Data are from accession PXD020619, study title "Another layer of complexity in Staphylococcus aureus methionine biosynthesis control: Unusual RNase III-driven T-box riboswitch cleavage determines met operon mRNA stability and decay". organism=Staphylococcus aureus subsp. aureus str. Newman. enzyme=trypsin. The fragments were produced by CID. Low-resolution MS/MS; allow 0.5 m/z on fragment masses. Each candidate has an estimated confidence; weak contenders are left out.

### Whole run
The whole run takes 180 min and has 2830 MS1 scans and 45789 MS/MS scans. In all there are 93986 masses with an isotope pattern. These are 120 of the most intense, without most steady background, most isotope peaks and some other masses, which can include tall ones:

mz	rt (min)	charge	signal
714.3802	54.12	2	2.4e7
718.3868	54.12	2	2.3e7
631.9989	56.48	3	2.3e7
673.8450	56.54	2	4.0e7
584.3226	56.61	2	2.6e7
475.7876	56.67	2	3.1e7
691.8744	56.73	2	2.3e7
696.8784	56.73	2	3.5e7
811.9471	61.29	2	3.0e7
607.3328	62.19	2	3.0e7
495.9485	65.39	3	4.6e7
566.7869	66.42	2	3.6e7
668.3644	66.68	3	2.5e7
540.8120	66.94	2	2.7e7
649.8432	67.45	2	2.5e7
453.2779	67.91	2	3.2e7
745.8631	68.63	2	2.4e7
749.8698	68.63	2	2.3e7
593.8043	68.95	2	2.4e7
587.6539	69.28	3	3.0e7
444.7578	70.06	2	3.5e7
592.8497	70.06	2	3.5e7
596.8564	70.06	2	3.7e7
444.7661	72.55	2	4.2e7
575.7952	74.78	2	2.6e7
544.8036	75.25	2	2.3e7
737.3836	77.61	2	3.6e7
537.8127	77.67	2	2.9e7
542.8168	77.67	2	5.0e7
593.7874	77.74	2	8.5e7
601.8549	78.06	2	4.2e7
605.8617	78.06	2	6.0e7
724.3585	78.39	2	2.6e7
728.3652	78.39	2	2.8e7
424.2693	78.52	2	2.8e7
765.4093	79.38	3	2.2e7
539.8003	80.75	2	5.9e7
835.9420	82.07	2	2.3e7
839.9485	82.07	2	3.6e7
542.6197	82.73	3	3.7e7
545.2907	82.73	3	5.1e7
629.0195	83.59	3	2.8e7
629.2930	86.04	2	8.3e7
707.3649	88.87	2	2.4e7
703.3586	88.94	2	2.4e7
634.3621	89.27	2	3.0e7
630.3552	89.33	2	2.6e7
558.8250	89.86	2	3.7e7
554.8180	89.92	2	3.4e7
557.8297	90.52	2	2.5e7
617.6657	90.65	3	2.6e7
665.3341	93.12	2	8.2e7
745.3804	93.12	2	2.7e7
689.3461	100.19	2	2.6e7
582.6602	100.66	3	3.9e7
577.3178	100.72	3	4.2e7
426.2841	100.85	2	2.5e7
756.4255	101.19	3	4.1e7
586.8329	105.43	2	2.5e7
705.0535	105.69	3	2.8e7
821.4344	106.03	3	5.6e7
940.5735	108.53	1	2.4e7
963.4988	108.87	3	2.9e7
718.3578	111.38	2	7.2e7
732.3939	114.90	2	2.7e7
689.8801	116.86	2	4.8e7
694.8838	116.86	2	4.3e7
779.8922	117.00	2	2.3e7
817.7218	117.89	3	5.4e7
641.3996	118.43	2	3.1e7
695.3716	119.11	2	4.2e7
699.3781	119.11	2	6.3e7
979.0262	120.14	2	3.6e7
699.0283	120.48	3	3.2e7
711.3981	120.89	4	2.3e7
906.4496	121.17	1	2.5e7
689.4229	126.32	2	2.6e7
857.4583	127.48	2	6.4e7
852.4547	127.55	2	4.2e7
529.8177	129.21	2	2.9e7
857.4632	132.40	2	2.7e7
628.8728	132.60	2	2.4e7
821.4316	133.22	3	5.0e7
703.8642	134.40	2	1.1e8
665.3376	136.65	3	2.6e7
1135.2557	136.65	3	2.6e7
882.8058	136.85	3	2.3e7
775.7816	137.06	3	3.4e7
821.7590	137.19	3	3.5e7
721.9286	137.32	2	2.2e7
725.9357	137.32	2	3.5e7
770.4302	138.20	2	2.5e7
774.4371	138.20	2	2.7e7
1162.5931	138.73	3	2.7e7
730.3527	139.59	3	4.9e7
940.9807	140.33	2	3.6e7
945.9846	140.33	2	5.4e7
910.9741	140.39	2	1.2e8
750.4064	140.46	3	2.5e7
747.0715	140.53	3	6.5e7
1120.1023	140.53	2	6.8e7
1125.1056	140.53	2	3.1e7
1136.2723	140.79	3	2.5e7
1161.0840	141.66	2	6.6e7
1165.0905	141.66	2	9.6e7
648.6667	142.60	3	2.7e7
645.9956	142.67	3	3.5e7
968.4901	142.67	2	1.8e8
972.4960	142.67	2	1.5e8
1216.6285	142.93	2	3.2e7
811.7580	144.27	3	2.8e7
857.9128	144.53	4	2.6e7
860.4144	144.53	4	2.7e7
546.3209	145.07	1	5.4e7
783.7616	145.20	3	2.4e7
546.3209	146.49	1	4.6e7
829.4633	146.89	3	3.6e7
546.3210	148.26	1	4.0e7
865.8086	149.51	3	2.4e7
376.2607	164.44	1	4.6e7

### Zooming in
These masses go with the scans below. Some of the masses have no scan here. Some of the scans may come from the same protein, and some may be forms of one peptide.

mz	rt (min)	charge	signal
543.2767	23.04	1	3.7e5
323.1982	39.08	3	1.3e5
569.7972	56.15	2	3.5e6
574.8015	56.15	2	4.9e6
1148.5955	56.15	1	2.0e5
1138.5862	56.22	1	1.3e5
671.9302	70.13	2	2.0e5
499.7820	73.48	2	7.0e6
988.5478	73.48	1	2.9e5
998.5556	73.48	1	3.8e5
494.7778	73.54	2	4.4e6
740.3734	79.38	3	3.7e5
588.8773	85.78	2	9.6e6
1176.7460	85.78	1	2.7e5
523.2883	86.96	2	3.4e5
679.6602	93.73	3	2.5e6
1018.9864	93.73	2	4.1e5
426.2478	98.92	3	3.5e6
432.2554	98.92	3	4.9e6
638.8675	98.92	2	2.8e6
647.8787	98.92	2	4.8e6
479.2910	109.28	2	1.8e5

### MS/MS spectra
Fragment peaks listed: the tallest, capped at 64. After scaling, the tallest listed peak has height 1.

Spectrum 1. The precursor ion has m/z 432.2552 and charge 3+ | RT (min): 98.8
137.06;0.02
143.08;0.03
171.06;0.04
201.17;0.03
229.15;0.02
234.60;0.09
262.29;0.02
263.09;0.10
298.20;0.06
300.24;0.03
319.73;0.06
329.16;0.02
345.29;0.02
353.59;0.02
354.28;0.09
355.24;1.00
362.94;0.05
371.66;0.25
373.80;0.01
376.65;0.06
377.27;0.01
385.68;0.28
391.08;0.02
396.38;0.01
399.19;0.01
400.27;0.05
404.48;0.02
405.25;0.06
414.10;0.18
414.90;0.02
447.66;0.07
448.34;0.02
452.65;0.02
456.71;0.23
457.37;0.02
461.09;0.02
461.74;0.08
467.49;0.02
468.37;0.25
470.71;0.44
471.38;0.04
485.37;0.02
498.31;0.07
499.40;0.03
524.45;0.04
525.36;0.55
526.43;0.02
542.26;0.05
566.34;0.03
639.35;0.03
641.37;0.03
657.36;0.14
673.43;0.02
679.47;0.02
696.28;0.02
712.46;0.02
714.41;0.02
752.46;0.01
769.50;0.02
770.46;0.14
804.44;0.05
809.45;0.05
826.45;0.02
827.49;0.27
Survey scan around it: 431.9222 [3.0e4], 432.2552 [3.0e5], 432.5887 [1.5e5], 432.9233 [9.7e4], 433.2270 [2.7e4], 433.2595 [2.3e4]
Proposed peptide: YK(+8)LEDLGLGLR(+10), 99%
Interpreted peaks: y4²⁺ at 234.60, y5²⁺ at 263.09, y2 at 298.20, b2 at 300.24, y6²⁺ at 319.73, b5²⁺ at 329.16, y3 at 355.24, b6²⁺ at 385.68, b7²⁺ at 414.10, y4 at 468.37, b8²⁺ at 470.71, y9²⁺ at 498.31, y5 at 525.36, y5 13C at 526.43, b4 at 542.26, y10²⁺ at 566.34, b5-H2O at 639.35, b5 at 657.36, b6 at 770.46, b7-H2O at 809.45, b7 at 827.49

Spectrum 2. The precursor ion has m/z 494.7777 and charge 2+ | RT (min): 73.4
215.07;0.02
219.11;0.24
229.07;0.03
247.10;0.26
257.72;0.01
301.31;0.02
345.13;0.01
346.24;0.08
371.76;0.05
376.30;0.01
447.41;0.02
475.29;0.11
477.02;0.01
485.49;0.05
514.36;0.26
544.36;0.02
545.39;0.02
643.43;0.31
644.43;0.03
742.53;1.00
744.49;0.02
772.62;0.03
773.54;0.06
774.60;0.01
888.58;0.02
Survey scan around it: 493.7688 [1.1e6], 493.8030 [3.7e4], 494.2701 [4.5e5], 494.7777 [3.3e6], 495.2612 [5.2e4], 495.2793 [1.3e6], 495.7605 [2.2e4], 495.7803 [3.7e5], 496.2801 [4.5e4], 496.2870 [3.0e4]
Proposed peptide: FVVEPLER, 90%
Interpreted peaks: a2 at 219.11, b2-H2O at 229.07, b2 at 247.10, b3 at 346.24, y6²⁺ at 371.76, a4 at 447.41, b4 at 475.29, y4 at 514.36, y5 at 643.43, y5 13C at 644.43, y6 at 742.53

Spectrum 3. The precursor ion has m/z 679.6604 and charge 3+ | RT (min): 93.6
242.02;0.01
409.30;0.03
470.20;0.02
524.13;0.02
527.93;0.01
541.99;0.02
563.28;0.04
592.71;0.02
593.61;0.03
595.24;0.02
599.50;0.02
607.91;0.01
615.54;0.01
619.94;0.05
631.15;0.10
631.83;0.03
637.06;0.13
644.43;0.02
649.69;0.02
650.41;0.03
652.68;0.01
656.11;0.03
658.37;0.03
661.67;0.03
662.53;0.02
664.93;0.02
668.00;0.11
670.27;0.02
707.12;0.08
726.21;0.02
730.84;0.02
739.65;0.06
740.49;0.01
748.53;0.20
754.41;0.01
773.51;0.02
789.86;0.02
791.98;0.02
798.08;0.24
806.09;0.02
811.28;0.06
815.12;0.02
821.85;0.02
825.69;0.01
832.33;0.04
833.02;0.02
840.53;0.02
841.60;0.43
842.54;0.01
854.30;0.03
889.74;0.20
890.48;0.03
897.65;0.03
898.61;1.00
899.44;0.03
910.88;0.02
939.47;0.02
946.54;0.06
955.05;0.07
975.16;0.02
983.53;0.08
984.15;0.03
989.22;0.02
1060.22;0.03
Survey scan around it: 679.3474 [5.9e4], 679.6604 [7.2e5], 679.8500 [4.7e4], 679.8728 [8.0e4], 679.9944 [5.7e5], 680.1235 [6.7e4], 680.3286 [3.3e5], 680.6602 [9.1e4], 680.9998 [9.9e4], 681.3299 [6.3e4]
Proposed peptide: AGINSVQELADKSEADMMK, 99%
Interpreted peaks: y3 at 409.30, y10²⁺ at 563.28, y5 at 595.24, y11²⁺ at 619.94, y17-H2O³⁺ at 631.15, y17³⁺ at 637.06, y6-NH3 at 707.12, y13²⁺ or b15-H2O²⁺ at 748.53, y14²⁺ at 798.08, y7 at 811.28, b16²⁺ at 815.12, y15²⁺ at 841.60, y16-H2O²⁺ or y16-NH3²⁺ at 889.74, y16²⁺ at 898.61, y8 at 939.47, y17²⁺ at 955.05

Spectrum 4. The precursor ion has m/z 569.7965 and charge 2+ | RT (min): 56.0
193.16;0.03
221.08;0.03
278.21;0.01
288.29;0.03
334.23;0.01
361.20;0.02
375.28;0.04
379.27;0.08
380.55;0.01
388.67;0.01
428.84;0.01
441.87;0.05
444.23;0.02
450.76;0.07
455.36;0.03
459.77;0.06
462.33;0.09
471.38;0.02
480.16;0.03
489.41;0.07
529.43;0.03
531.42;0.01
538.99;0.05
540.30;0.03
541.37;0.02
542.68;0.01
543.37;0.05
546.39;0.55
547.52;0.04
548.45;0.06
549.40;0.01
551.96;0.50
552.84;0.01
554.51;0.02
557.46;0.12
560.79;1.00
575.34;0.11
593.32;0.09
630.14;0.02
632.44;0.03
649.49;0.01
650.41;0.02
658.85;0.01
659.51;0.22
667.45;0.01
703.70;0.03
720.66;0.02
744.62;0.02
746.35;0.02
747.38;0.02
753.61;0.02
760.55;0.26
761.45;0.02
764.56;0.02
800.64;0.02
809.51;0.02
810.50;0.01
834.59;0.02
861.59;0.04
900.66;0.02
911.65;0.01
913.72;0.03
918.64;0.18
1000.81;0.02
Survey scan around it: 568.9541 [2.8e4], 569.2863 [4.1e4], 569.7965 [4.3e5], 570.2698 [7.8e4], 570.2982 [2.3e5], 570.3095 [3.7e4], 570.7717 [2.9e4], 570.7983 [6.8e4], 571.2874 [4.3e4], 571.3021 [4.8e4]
Proposed peptide: GYGTTLGNSLR, 99%
Interpreted peaks: a2 at 193.16, b2 at 221.08, y2 at 288.29, b4-H2O at 361.20, y3 at 375.28, b4 at 379.27, y9²⁺ at 459.77, b5-H2O at 462.33, y4 at 489.41, y5-NH3 at 529.43, y5 at 546.39, y5 13C at 547.52, precursor-H2O²⁺ at 560.79, b6-H2O at 575.34, b6 at 593.32, b7-H2O at 632.44, y6 at 659.51, y7 at 760.55, y7 13C at 761.45, y8 at 861.59, y9-H2O at 900.66, y9 at 918.64

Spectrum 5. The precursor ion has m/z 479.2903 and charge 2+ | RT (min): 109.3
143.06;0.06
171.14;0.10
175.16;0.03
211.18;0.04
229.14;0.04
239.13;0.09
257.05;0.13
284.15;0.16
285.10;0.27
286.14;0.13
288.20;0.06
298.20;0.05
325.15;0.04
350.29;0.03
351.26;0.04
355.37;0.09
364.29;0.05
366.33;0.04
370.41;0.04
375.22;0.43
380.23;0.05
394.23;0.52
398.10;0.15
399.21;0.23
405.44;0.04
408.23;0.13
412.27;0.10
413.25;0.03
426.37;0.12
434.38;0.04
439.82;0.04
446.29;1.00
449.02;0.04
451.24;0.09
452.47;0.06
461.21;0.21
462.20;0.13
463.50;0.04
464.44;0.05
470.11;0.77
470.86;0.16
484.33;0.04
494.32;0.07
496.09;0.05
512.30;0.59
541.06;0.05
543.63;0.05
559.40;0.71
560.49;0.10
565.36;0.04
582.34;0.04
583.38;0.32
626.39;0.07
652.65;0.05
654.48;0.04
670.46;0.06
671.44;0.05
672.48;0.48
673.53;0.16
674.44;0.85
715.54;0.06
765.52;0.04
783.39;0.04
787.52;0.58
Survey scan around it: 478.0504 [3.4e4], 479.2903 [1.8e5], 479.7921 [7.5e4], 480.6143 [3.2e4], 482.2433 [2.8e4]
Proposed peptide: GLLDIASIR, 99%
Interpreted peaks: a2 at 143.06, b2 at 171.14, y1 at 175.16, b3 at 284.15, y2 at 288.20, y3 at 375.22, y7²⁺ at 394.23, b4 at 399.21, y4 at 446.29, precursor-H2O²⁺ at 470.11, a5 at 484.33, b5-H2O at 494.32, b5 at 512.30, y5 at 559.40, y5 13C at 560.49, b6-H2O at 565.36, b6 at 583.38, b7 at 670.46, y6 at 674.44, b8-H2O at 765.52, b8 at 783.39, y7 at 787.52

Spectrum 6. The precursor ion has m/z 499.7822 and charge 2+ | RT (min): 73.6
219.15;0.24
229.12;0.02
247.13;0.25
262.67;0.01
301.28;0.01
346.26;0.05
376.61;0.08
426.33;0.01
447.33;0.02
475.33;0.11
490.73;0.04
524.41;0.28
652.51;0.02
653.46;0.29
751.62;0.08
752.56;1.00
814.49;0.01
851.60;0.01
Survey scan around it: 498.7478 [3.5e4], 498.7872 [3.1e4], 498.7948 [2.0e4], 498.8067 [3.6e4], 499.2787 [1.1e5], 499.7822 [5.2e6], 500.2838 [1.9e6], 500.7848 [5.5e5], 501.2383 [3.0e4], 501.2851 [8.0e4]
Compared with scan 2, this peptide measures about 10.01 Da heavier. Recurring here: that scan's b2, b3 and b4. Moved by the same mass, divided by the ion's charge: that scan's y4 to 524.41, y5 to 653.46, y6 to 752.56, y6²⁺ to 376.61.
Proposed peptide: FVVEPLER(+10), 99%
Interpreted peaks: a2 at 219.15, b2-H2O at 229.12, b2 at 247.13, b3 at 346.26, y6²⁺ at 376.61, b4 at 475.33, precursor-H2O²⁺ at 490.73, y4 at 524.41, y5 at 653.46, y6 at 752.56, b7 at 814.49

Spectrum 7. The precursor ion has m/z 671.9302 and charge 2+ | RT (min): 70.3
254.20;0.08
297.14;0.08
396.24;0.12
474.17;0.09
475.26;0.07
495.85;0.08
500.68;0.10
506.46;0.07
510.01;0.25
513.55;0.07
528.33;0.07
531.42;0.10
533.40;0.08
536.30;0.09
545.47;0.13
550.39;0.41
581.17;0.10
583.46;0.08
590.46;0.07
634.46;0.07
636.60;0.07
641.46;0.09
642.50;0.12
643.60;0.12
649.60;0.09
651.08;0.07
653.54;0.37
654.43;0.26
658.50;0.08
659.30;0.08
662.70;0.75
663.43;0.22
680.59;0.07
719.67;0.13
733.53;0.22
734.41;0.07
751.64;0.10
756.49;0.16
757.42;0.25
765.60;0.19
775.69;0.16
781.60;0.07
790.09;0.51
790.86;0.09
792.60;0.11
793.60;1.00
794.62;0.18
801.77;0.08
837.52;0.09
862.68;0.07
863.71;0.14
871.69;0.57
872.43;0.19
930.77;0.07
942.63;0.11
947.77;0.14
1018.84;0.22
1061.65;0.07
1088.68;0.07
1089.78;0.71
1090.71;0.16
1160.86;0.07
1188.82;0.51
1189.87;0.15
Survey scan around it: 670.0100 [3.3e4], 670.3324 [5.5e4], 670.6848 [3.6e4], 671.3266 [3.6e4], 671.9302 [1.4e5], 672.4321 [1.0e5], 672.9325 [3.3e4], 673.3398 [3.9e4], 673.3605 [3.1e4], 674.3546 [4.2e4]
Proposed peptide: R(+10)ILLSSLPGAAVK(+8), 99%
Interpreted peaks: y2 at 254.20, y4 at 396.24, b4 at 506.46, b10²⁺ at 510.01, y6-NH3 at 533.40, b11²⁺ at 545.47, y6 at 550.39, precursor-H2O²⁺ at 662.70, b6 at 680.59, y8-NH3 at 733.53, y8-NH3 13C at 734.41, a7 at 765.60, b7 at 793.60, b7 13C at 794.62, y9 at 837.52, a8 at 862.68, b9-NH3 at 930.77, b9 at 947.77, b10 at 1018.84, a11 at 1061.65, b11 at 1089.78, b11 13C at 1090.71, a12 at 1160.86, b12 at 1188.82, b12 13C at 1189.87

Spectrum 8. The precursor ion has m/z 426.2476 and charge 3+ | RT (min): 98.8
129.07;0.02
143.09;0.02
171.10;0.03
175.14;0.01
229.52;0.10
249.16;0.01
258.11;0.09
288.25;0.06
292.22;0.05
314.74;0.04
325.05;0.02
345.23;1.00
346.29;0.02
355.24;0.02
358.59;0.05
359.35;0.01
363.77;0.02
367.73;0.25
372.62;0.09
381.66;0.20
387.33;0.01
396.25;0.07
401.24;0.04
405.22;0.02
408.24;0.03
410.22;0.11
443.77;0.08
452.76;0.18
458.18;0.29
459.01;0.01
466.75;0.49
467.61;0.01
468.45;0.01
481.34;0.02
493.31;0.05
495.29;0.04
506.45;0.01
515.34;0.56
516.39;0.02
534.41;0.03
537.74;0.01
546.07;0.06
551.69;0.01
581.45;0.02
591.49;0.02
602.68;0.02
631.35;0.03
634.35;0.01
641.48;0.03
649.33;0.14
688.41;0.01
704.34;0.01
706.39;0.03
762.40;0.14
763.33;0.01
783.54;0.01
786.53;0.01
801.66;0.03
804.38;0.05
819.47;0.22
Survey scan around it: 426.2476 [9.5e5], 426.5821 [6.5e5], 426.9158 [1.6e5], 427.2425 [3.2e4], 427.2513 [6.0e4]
Proposed peptide: YKLEDLGLGLR, 99%
Interpreted peaks: y5²⁺ at 258.11, y2 at 288.25, b2 at 292.22, y6²⁺ at 314.74, y3 at 345.23, y7²⁺ or b6-H2O²⁺ at 372.62, b6²⁺ at 381.66, b7-H2O²⁺ at 401.24, b7²⁺ at 410.22, b8²⁺ at 466.75, y9²⁺ at 493.31, b9²⁺ at 495.29, y5 at 515.34, y5 13C at 516.39, b4 at 534.41, b5-H2O at 631.35, b5 at 649.33, b6 at 762.40, b6 13C at 763.33, b7 at 819.47

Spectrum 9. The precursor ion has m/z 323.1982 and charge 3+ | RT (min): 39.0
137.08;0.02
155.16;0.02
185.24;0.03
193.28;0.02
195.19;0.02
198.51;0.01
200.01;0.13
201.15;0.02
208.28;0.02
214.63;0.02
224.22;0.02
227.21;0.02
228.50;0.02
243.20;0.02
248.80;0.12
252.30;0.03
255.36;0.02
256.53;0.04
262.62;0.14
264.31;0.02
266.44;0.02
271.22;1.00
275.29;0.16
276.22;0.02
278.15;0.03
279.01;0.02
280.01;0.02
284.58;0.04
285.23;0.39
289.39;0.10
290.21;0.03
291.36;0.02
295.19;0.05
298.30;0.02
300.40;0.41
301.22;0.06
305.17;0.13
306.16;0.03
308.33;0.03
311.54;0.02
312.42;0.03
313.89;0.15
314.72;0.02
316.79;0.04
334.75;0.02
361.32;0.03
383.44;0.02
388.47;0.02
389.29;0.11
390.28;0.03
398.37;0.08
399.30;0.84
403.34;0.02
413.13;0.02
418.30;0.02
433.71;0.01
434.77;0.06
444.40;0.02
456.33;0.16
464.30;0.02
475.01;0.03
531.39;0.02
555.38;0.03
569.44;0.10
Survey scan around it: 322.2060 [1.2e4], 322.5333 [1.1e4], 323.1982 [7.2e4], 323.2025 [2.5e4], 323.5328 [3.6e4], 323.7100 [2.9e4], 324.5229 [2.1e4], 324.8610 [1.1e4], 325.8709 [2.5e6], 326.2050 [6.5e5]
Relative to scan 5, this peptide measures about 10.01 Da heavier. Shifted by that mass: that scan's y1 to 185.24, y2 to 298.30, y4 to 456.33, y5 to 569.44.
Proposed peptide: GLLDIASIR(+10), 80%
Interpreted peaks: y1 at 185.24, b4²⁺ at 200.01, y5²⁺ at 285.23, y2 at 298.30, b4 or y7²⁺ at 399.30, y4 at 456.33, y5 at 569.44

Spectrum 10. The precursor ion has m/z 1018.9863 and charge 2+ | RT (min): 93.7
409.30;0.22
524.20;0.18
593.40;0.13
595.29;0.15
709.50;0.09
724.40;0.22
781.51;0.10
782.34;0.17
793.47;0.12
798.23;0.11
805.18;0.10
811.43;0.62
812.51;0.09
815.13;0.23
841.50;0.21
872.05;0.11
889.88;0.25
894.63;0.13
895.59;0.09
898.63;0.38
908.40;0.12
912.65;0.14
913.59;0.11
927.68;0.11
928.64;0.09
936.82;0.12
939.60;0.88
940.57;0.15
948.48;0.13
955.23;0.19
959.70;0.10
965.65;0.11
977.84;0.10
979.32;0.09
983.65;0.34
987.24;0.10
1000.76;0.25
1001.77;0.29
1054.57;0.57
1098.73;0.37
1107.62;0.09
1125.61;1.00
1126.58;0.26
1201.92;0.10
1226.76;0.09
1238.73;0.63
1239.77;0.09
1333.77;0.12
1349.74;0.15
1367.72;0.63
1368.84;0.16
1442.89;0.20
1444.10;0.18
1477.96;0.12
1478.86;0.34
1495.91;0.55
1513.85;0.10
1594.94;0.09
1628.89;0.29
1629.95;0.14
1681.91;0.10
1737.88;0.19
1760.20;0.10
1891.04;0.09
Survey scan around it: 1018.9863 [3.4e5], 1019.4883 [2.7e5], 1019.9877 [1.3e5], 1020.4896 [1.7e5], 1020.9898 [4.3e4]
Same neutral mass as scan 3, in a different charge state and at about the same time. The peaks in common include that scan's y3, y5, y7, y8, y14²⁺, y15²⁺, y16²⁺ and y17²⁺.
Proposed peptide: AGINSVQELADKSEADMMK, 99%
Interpreted peaks: y3 at 409.30, y4 at 524.20, y5 at 595.29, y6 at 724.40, b8-H2O at 781.51, y7-H2O at 793.47, y14²⁺ at 798.23, y7 at 811.43, y7 13C at 812.51, b16²⁺ at 815.13, y15²⁺ at 841.50, b9-H2O at 894.63, y16²⁺ at 898.63, b9 at 912.65, y8 at 939.60, y8 13C at 940.57, y17²⁺ at 955.23, b10-H2O at 965.65, b10 at 983.65, y9 at 1054.57, b11 at 1098.73, y10-H2O at 1107.62, y10 at 1125.61, y10 13C at 1126.58, b12 at 1226.76, y11 at 1238.73, y11 13C at 1239.77, y12-H2O at 1349.74, y12 at 1367.72, y12 13C at 1368.84, b14 at 1442.89, y13 at 1495.91, b15 at 1513.85, y14 at 1594.94, b16 at 1628.89, b16 13C at 1629.95, y15 at 1681.91, b18 or y17-H2O at 1891.04

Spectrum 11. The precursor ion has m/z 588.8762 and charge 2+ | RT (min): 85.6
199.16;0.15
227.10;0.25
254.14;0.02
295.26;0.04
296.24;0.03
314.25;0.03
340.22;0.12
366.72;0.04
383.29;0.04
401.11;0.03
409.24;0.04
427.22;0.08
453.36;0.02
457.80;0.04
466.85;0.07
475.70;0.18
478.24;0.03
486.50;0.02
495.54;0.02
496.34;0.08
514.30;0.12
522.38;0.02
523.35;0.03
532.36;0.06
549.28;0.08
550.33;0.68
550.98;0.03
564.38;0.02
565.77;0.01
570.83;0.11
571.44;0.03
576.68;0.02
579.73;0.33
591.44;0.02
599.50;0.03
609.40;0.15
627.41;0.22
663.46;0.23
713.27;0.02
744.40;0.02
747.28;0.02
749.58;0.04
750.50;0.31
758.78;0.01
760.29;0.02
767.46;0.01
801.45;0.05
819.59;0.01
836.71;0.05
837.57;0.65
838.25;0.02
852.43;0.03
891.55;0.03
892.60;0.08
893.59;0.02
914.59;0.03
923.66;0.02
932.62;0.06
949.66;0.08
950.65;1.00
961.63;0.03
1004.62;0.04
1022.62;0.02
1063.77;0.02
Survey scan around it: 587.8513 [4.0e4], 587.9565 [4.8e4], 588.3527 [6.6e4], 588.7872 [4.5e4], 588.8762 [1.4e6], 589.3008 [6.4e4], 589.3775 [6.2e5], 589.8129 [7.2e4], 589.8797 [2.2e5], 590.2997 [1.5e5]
Compared with scan 7, the neutral mass is about 166.11 Da lighter. Shared peaks include scan 7's y6 and y9. Moved by the same mass: scan 7's b4 to 340.22 (b3 here), b6 to 514.30 (b5 here), b7 to 627.41 (b6 here), b10 to 852.43 (b9 here), b11 to 923.66 (b10 here).
Proposed peptide: ILLSSLPGAAVK(+8), 99%
Interpreted peaks: a2 at 199.16, b2 at 227.10, b3 at 340.22, b4-H2O at 409.24, b4 at 427.22, y5 at 453.36, y10²⁺ at 475.70, b5-H2O at 496.34, b5 at 514.30, y6 at 550.33, precursor-H2O²⁺ at 579.73, a6 at 599.50, b6-H2O at 609.40, b6 at 627.41, y7 at 663.46, y8 at 750.50, y9 at 837.57, b9 at 852.43, b10 at 923.66, y10-H2O at 932.62, y10 at 950.65, b11-H2O at 1004.62, b11 at 1022.62

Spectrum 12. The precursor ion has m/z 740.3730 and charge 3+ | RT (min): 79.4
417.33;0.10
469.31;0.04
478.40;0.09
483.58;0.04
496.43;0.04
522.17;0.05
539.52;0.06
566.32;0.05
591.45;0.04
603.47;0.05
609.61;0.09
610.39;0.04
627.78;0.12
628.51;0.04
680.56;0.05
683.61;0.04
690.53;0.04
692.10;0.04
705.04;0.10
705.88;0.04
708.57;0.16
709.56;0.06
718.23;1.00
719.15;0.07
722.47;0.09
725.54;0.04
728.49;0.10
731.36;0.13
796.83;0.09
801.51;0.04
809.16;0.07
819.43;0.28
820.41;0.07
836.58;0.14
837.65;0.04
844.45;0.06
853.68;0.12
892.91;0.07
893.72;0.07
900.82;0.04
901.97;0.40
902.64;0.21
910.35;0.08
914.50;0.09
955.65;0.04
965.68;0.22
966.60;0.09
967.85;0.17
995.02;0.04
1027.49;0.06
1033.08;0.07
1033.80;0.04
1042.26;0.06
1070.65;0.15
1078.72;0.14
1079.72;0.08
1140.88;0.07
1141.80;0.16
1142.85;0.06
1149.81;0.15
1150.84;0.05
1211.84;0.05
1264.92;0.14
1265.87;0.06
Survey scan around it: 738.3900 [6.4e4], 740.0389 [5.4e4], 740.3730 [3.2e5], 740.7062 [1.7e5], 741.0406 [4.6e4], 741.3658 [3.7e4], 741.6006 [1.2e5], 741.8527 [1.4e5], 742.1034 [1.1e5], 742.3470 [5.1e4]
Proposed peptide: R(+10)AGINSVQELADK(+8)SEADMMK(+8), 99%
Interpreted peaks: y3 at 417.33, y8²⁺ at 478.40, b6-H2O at 591.45, y5 at 603.47, b6 at 609.61, y11²⁺ at 627.78, a7 at 680.56, b7-H2O at 690.53, b7 at 708.57, b7 13C at 709.56, y7-H2O at 801.51, b15²⁺ at 809.16, y7 at 819.43, y7 13C at 820.41, b8 at 836.58, b8 13C at 837.65, b17²⁺ at 901.97, y8 at 955.65, b9 at 965.68, b9 13C at 966.60, b18²⁺ at 967.85, b19²⁺ at 1033.08, y9 at 1070.65, b10 at 1078.72, b10 13C at 1079.72, y10 at 1141.80, y10 13C at 1142.85, b11 at 1149.81, b11 13C at 1150.84, b12 at 1264.92, b12 13C at 1265.87

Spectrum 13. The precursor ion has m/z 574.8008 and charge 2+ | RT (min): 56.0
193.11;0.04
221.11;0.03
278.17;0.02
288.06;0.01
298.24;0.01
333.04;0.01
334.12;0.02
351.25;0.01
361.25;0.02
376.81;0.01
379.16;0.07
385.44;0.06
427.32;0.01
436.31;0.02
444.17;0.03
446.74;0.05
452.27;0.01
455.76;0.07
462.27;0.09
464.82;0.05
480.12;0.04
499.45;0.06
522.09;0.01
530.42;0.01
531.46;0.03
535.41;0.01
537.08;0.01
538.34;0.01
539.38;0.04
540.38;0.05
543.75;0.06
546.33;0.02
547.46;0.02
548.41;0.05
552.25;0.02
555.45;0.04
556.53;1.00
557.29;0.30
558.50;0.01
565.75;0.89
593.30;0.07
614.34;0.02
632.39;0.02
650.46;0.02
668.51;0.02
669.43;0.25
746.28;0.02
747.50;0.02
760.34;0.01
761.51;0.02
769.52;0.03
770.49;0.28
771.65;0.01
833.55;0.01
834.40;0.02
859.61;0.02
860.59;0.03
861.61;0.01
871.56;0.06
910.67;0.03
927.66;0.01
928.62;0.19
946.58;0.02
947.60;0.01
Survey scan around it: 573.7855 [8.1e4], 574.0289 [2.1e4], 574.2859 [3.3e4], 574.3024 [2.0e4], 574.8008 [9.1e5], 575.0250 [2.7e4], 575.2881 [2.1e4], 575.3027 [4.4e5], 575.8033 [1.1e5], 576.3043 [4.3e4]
Against scan 4, this peptide measures about 10.01 Da heavier. The peaks in common include scan 4's b2, b4 and b6. Shifted by that mass: scan 4's y3 to 385.44, y4 to 499.45, y5 to 556.53, y6 to 669.43, y7 to 770.49.
Proposed peptide: GYGTTLGNSLR(+10), 99%
Interpreted peaks: a2 at 193.11, b2 at 221.11, b4-H2O at 361.25, b4 at 379.16, y3 at 385.44, b5-H2O at 462.27, y9²⁺ at 464.82, b5 at 480.12, y4 at 499.45, y5-NH3 at 539.38, y10²⁺ at 546.33, y5 at 556.53, precursor-H2O²⁺ at 565.75, b6 at 593.30, b7-H2O at 632.39, y6 at 669.43, b8-NH3 at 747.50, y7 at 770.49, y7 13C at 771.65, y8 at 871.56, y9-H2O at 910.67, y9 at 928.62

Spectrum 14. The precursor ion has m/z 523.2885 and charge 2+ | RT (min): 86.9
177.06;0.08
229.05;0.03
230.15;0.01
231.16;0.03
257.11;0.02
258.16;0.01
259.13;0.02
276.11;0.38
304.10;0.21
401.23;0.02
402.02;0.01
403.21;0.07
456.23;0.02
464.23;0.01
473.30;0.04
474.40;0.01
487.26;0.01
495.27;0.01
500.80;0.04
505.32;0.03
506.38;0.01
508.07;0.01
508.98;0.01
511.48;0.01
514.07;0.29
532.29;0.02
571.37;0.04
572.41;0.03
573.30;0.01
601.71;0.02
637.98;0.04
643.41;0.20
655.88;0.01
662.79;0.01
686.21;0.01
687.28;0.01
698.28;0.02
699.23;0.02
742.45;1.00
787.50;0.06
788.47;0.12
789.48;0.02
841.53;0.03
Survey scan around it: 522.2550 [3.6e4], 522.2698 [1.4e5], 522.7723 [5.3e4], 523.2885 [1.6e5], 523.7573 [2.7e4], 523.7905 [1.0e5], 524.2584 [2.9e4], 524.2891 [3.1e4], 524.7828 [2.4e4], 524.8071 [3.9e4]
Relative to scan 2, this peptide measures about 57.02 Da heavier. Shared peaks include scan 2's y5 and y6. Shifted by that mass: that scan's b3 to 403.21, b4 to 532.29.
Proposed peptide: (cam)-FVVEPLER, 90%
Interpreted peaks: a1 at 177.06, a2 at 276.11, y2 or b2 at 304.10, b3 at 403.21, precursor-H2O²⁺ at 514.07, b4 at 532.29, y5 at 643.41, y6 at 742.45, y7 at 841.53

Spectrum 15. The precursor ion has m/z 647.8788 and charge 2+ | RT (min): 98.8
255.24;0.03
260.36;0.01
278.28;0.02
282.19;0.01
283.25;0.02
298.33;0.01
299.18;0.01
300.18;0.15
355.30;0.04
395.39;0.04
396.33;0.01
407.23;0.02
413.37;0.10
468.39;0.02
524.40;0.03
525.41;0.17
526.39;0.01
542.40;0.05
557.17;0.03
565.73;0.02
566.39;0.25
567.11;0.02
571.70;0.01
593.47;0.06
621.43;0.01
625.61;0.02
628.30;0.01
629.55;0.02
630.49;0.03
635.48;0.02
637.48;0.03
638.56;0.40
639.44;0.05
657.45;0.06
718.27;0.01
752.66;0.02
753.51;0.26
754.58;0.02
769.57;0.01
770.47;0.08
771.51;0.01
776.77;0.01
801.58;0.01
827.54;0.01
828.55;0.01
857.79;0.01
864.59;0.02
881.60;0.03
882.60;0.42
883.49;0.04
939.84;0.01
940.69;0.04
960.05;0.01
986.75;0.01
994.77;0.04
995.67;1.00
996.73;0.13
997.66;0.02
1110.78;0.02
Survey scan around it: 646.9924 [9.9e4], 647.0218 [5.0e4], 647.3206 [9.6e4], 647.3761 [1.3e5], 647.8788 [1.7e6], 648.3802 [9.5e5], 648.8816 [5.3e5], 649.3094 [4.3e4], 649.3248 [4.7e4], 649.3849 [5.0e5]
Same neutral mass as scan 1, at another charge and at about the same time. The peaks in common include scan 1's b2, b4, b5, b6, y3, y4 and y10²⁺.
Proposed peptide: YK(+8)LEDLGLGLR(+10), 99%
Interpreted peaks: b2 at 300.18, y3 at 355.30, b3-H2O at 395.39, b3 at 413.37, y4 at 468.39, b4-H2O at 524.40, y5 or b4-NH3 at 525.41, b4 at 542.40, y10²⁺ at 566.39, y6 at 638.56, b5 at 657.45, y7 at 753.51, y7 13C at 754.58, b6 at 770.47, b6 13C at 771.51, y8 at 882.60, y8 13C at 883.49, b8 at 940.69, y9 at 995.67, y9 13C at 996.73

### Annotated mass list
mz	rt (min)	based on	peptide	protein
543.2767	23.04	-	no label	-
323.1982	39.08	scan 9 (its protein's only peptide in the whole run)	GLLDIASIR(+10) (uncertain)	Uncharacterized protein (A0A0H3K8G8), if the peptide is right (rests on one peptide)
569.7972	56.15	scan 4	GYGTTLGNSLR	rpoA
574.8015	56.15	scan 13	GYGTTLGNSLR(+10)	rpoA
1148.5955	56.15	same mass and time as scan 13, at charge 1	GYGTTLGNSLR(+10)	rpoA
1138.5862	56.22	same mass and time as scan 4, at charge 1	GYGTTLGNSLR	rpoA
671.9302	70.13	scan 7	R(+10)ILLSSLPGAAVK(+8)	rpoA
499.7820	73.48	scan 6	FVVEPLER(+10)	rpoA
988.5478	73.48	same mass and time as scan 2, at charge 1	FVVEPLER	rpoA
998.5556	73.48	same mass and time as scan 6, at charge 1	FVVEPLER(+10)	rpoA
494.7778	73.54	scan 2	FVVEPLER	rpoA
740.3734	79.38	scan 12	R(+10)AGINSVQELADK(+8)SEADMMK(+8)	rpoA
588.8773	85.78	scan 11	ILLSSLPGAAVK(+8)	rpoA
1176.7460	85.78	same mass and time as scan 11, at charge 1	ILLSSLPGAAVK(+8)	rpoA
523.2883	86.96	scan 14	(cam)-FVVEPLER	rpoA
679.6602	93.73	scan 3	AGINSVQELADKSEADMMK	rpoA
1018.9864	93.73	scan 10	AGINSVQELADKSEADMMK	rpoA
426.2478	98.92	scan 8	YKLEDLGLGLR	rpoA
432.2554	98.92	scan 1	YK(+8)LEDLGLGLR(+10)	rpoA
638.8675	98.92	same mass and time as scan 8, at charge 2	YKLEDLGLGLR	rpoA
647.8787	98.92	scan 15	YK(+8)LEDLGLGLR(+10)	rpoA
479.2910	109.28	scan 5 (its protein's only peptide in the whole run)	GLLDIASIR	Uncharacterized protein (A0A0H3K8G8) (rests on one peptide)

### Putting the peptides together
- Scans 1, 2, 3, 4, 6, 7, 8, 10, 11, 12, 13, 14 and 15: 7 peptides of DNA-directed RNA polymerase subunit alpha (rpoA, A6QJ66). These scans cover residues 23-54, 268-287 and 301-311 of its 314 residues.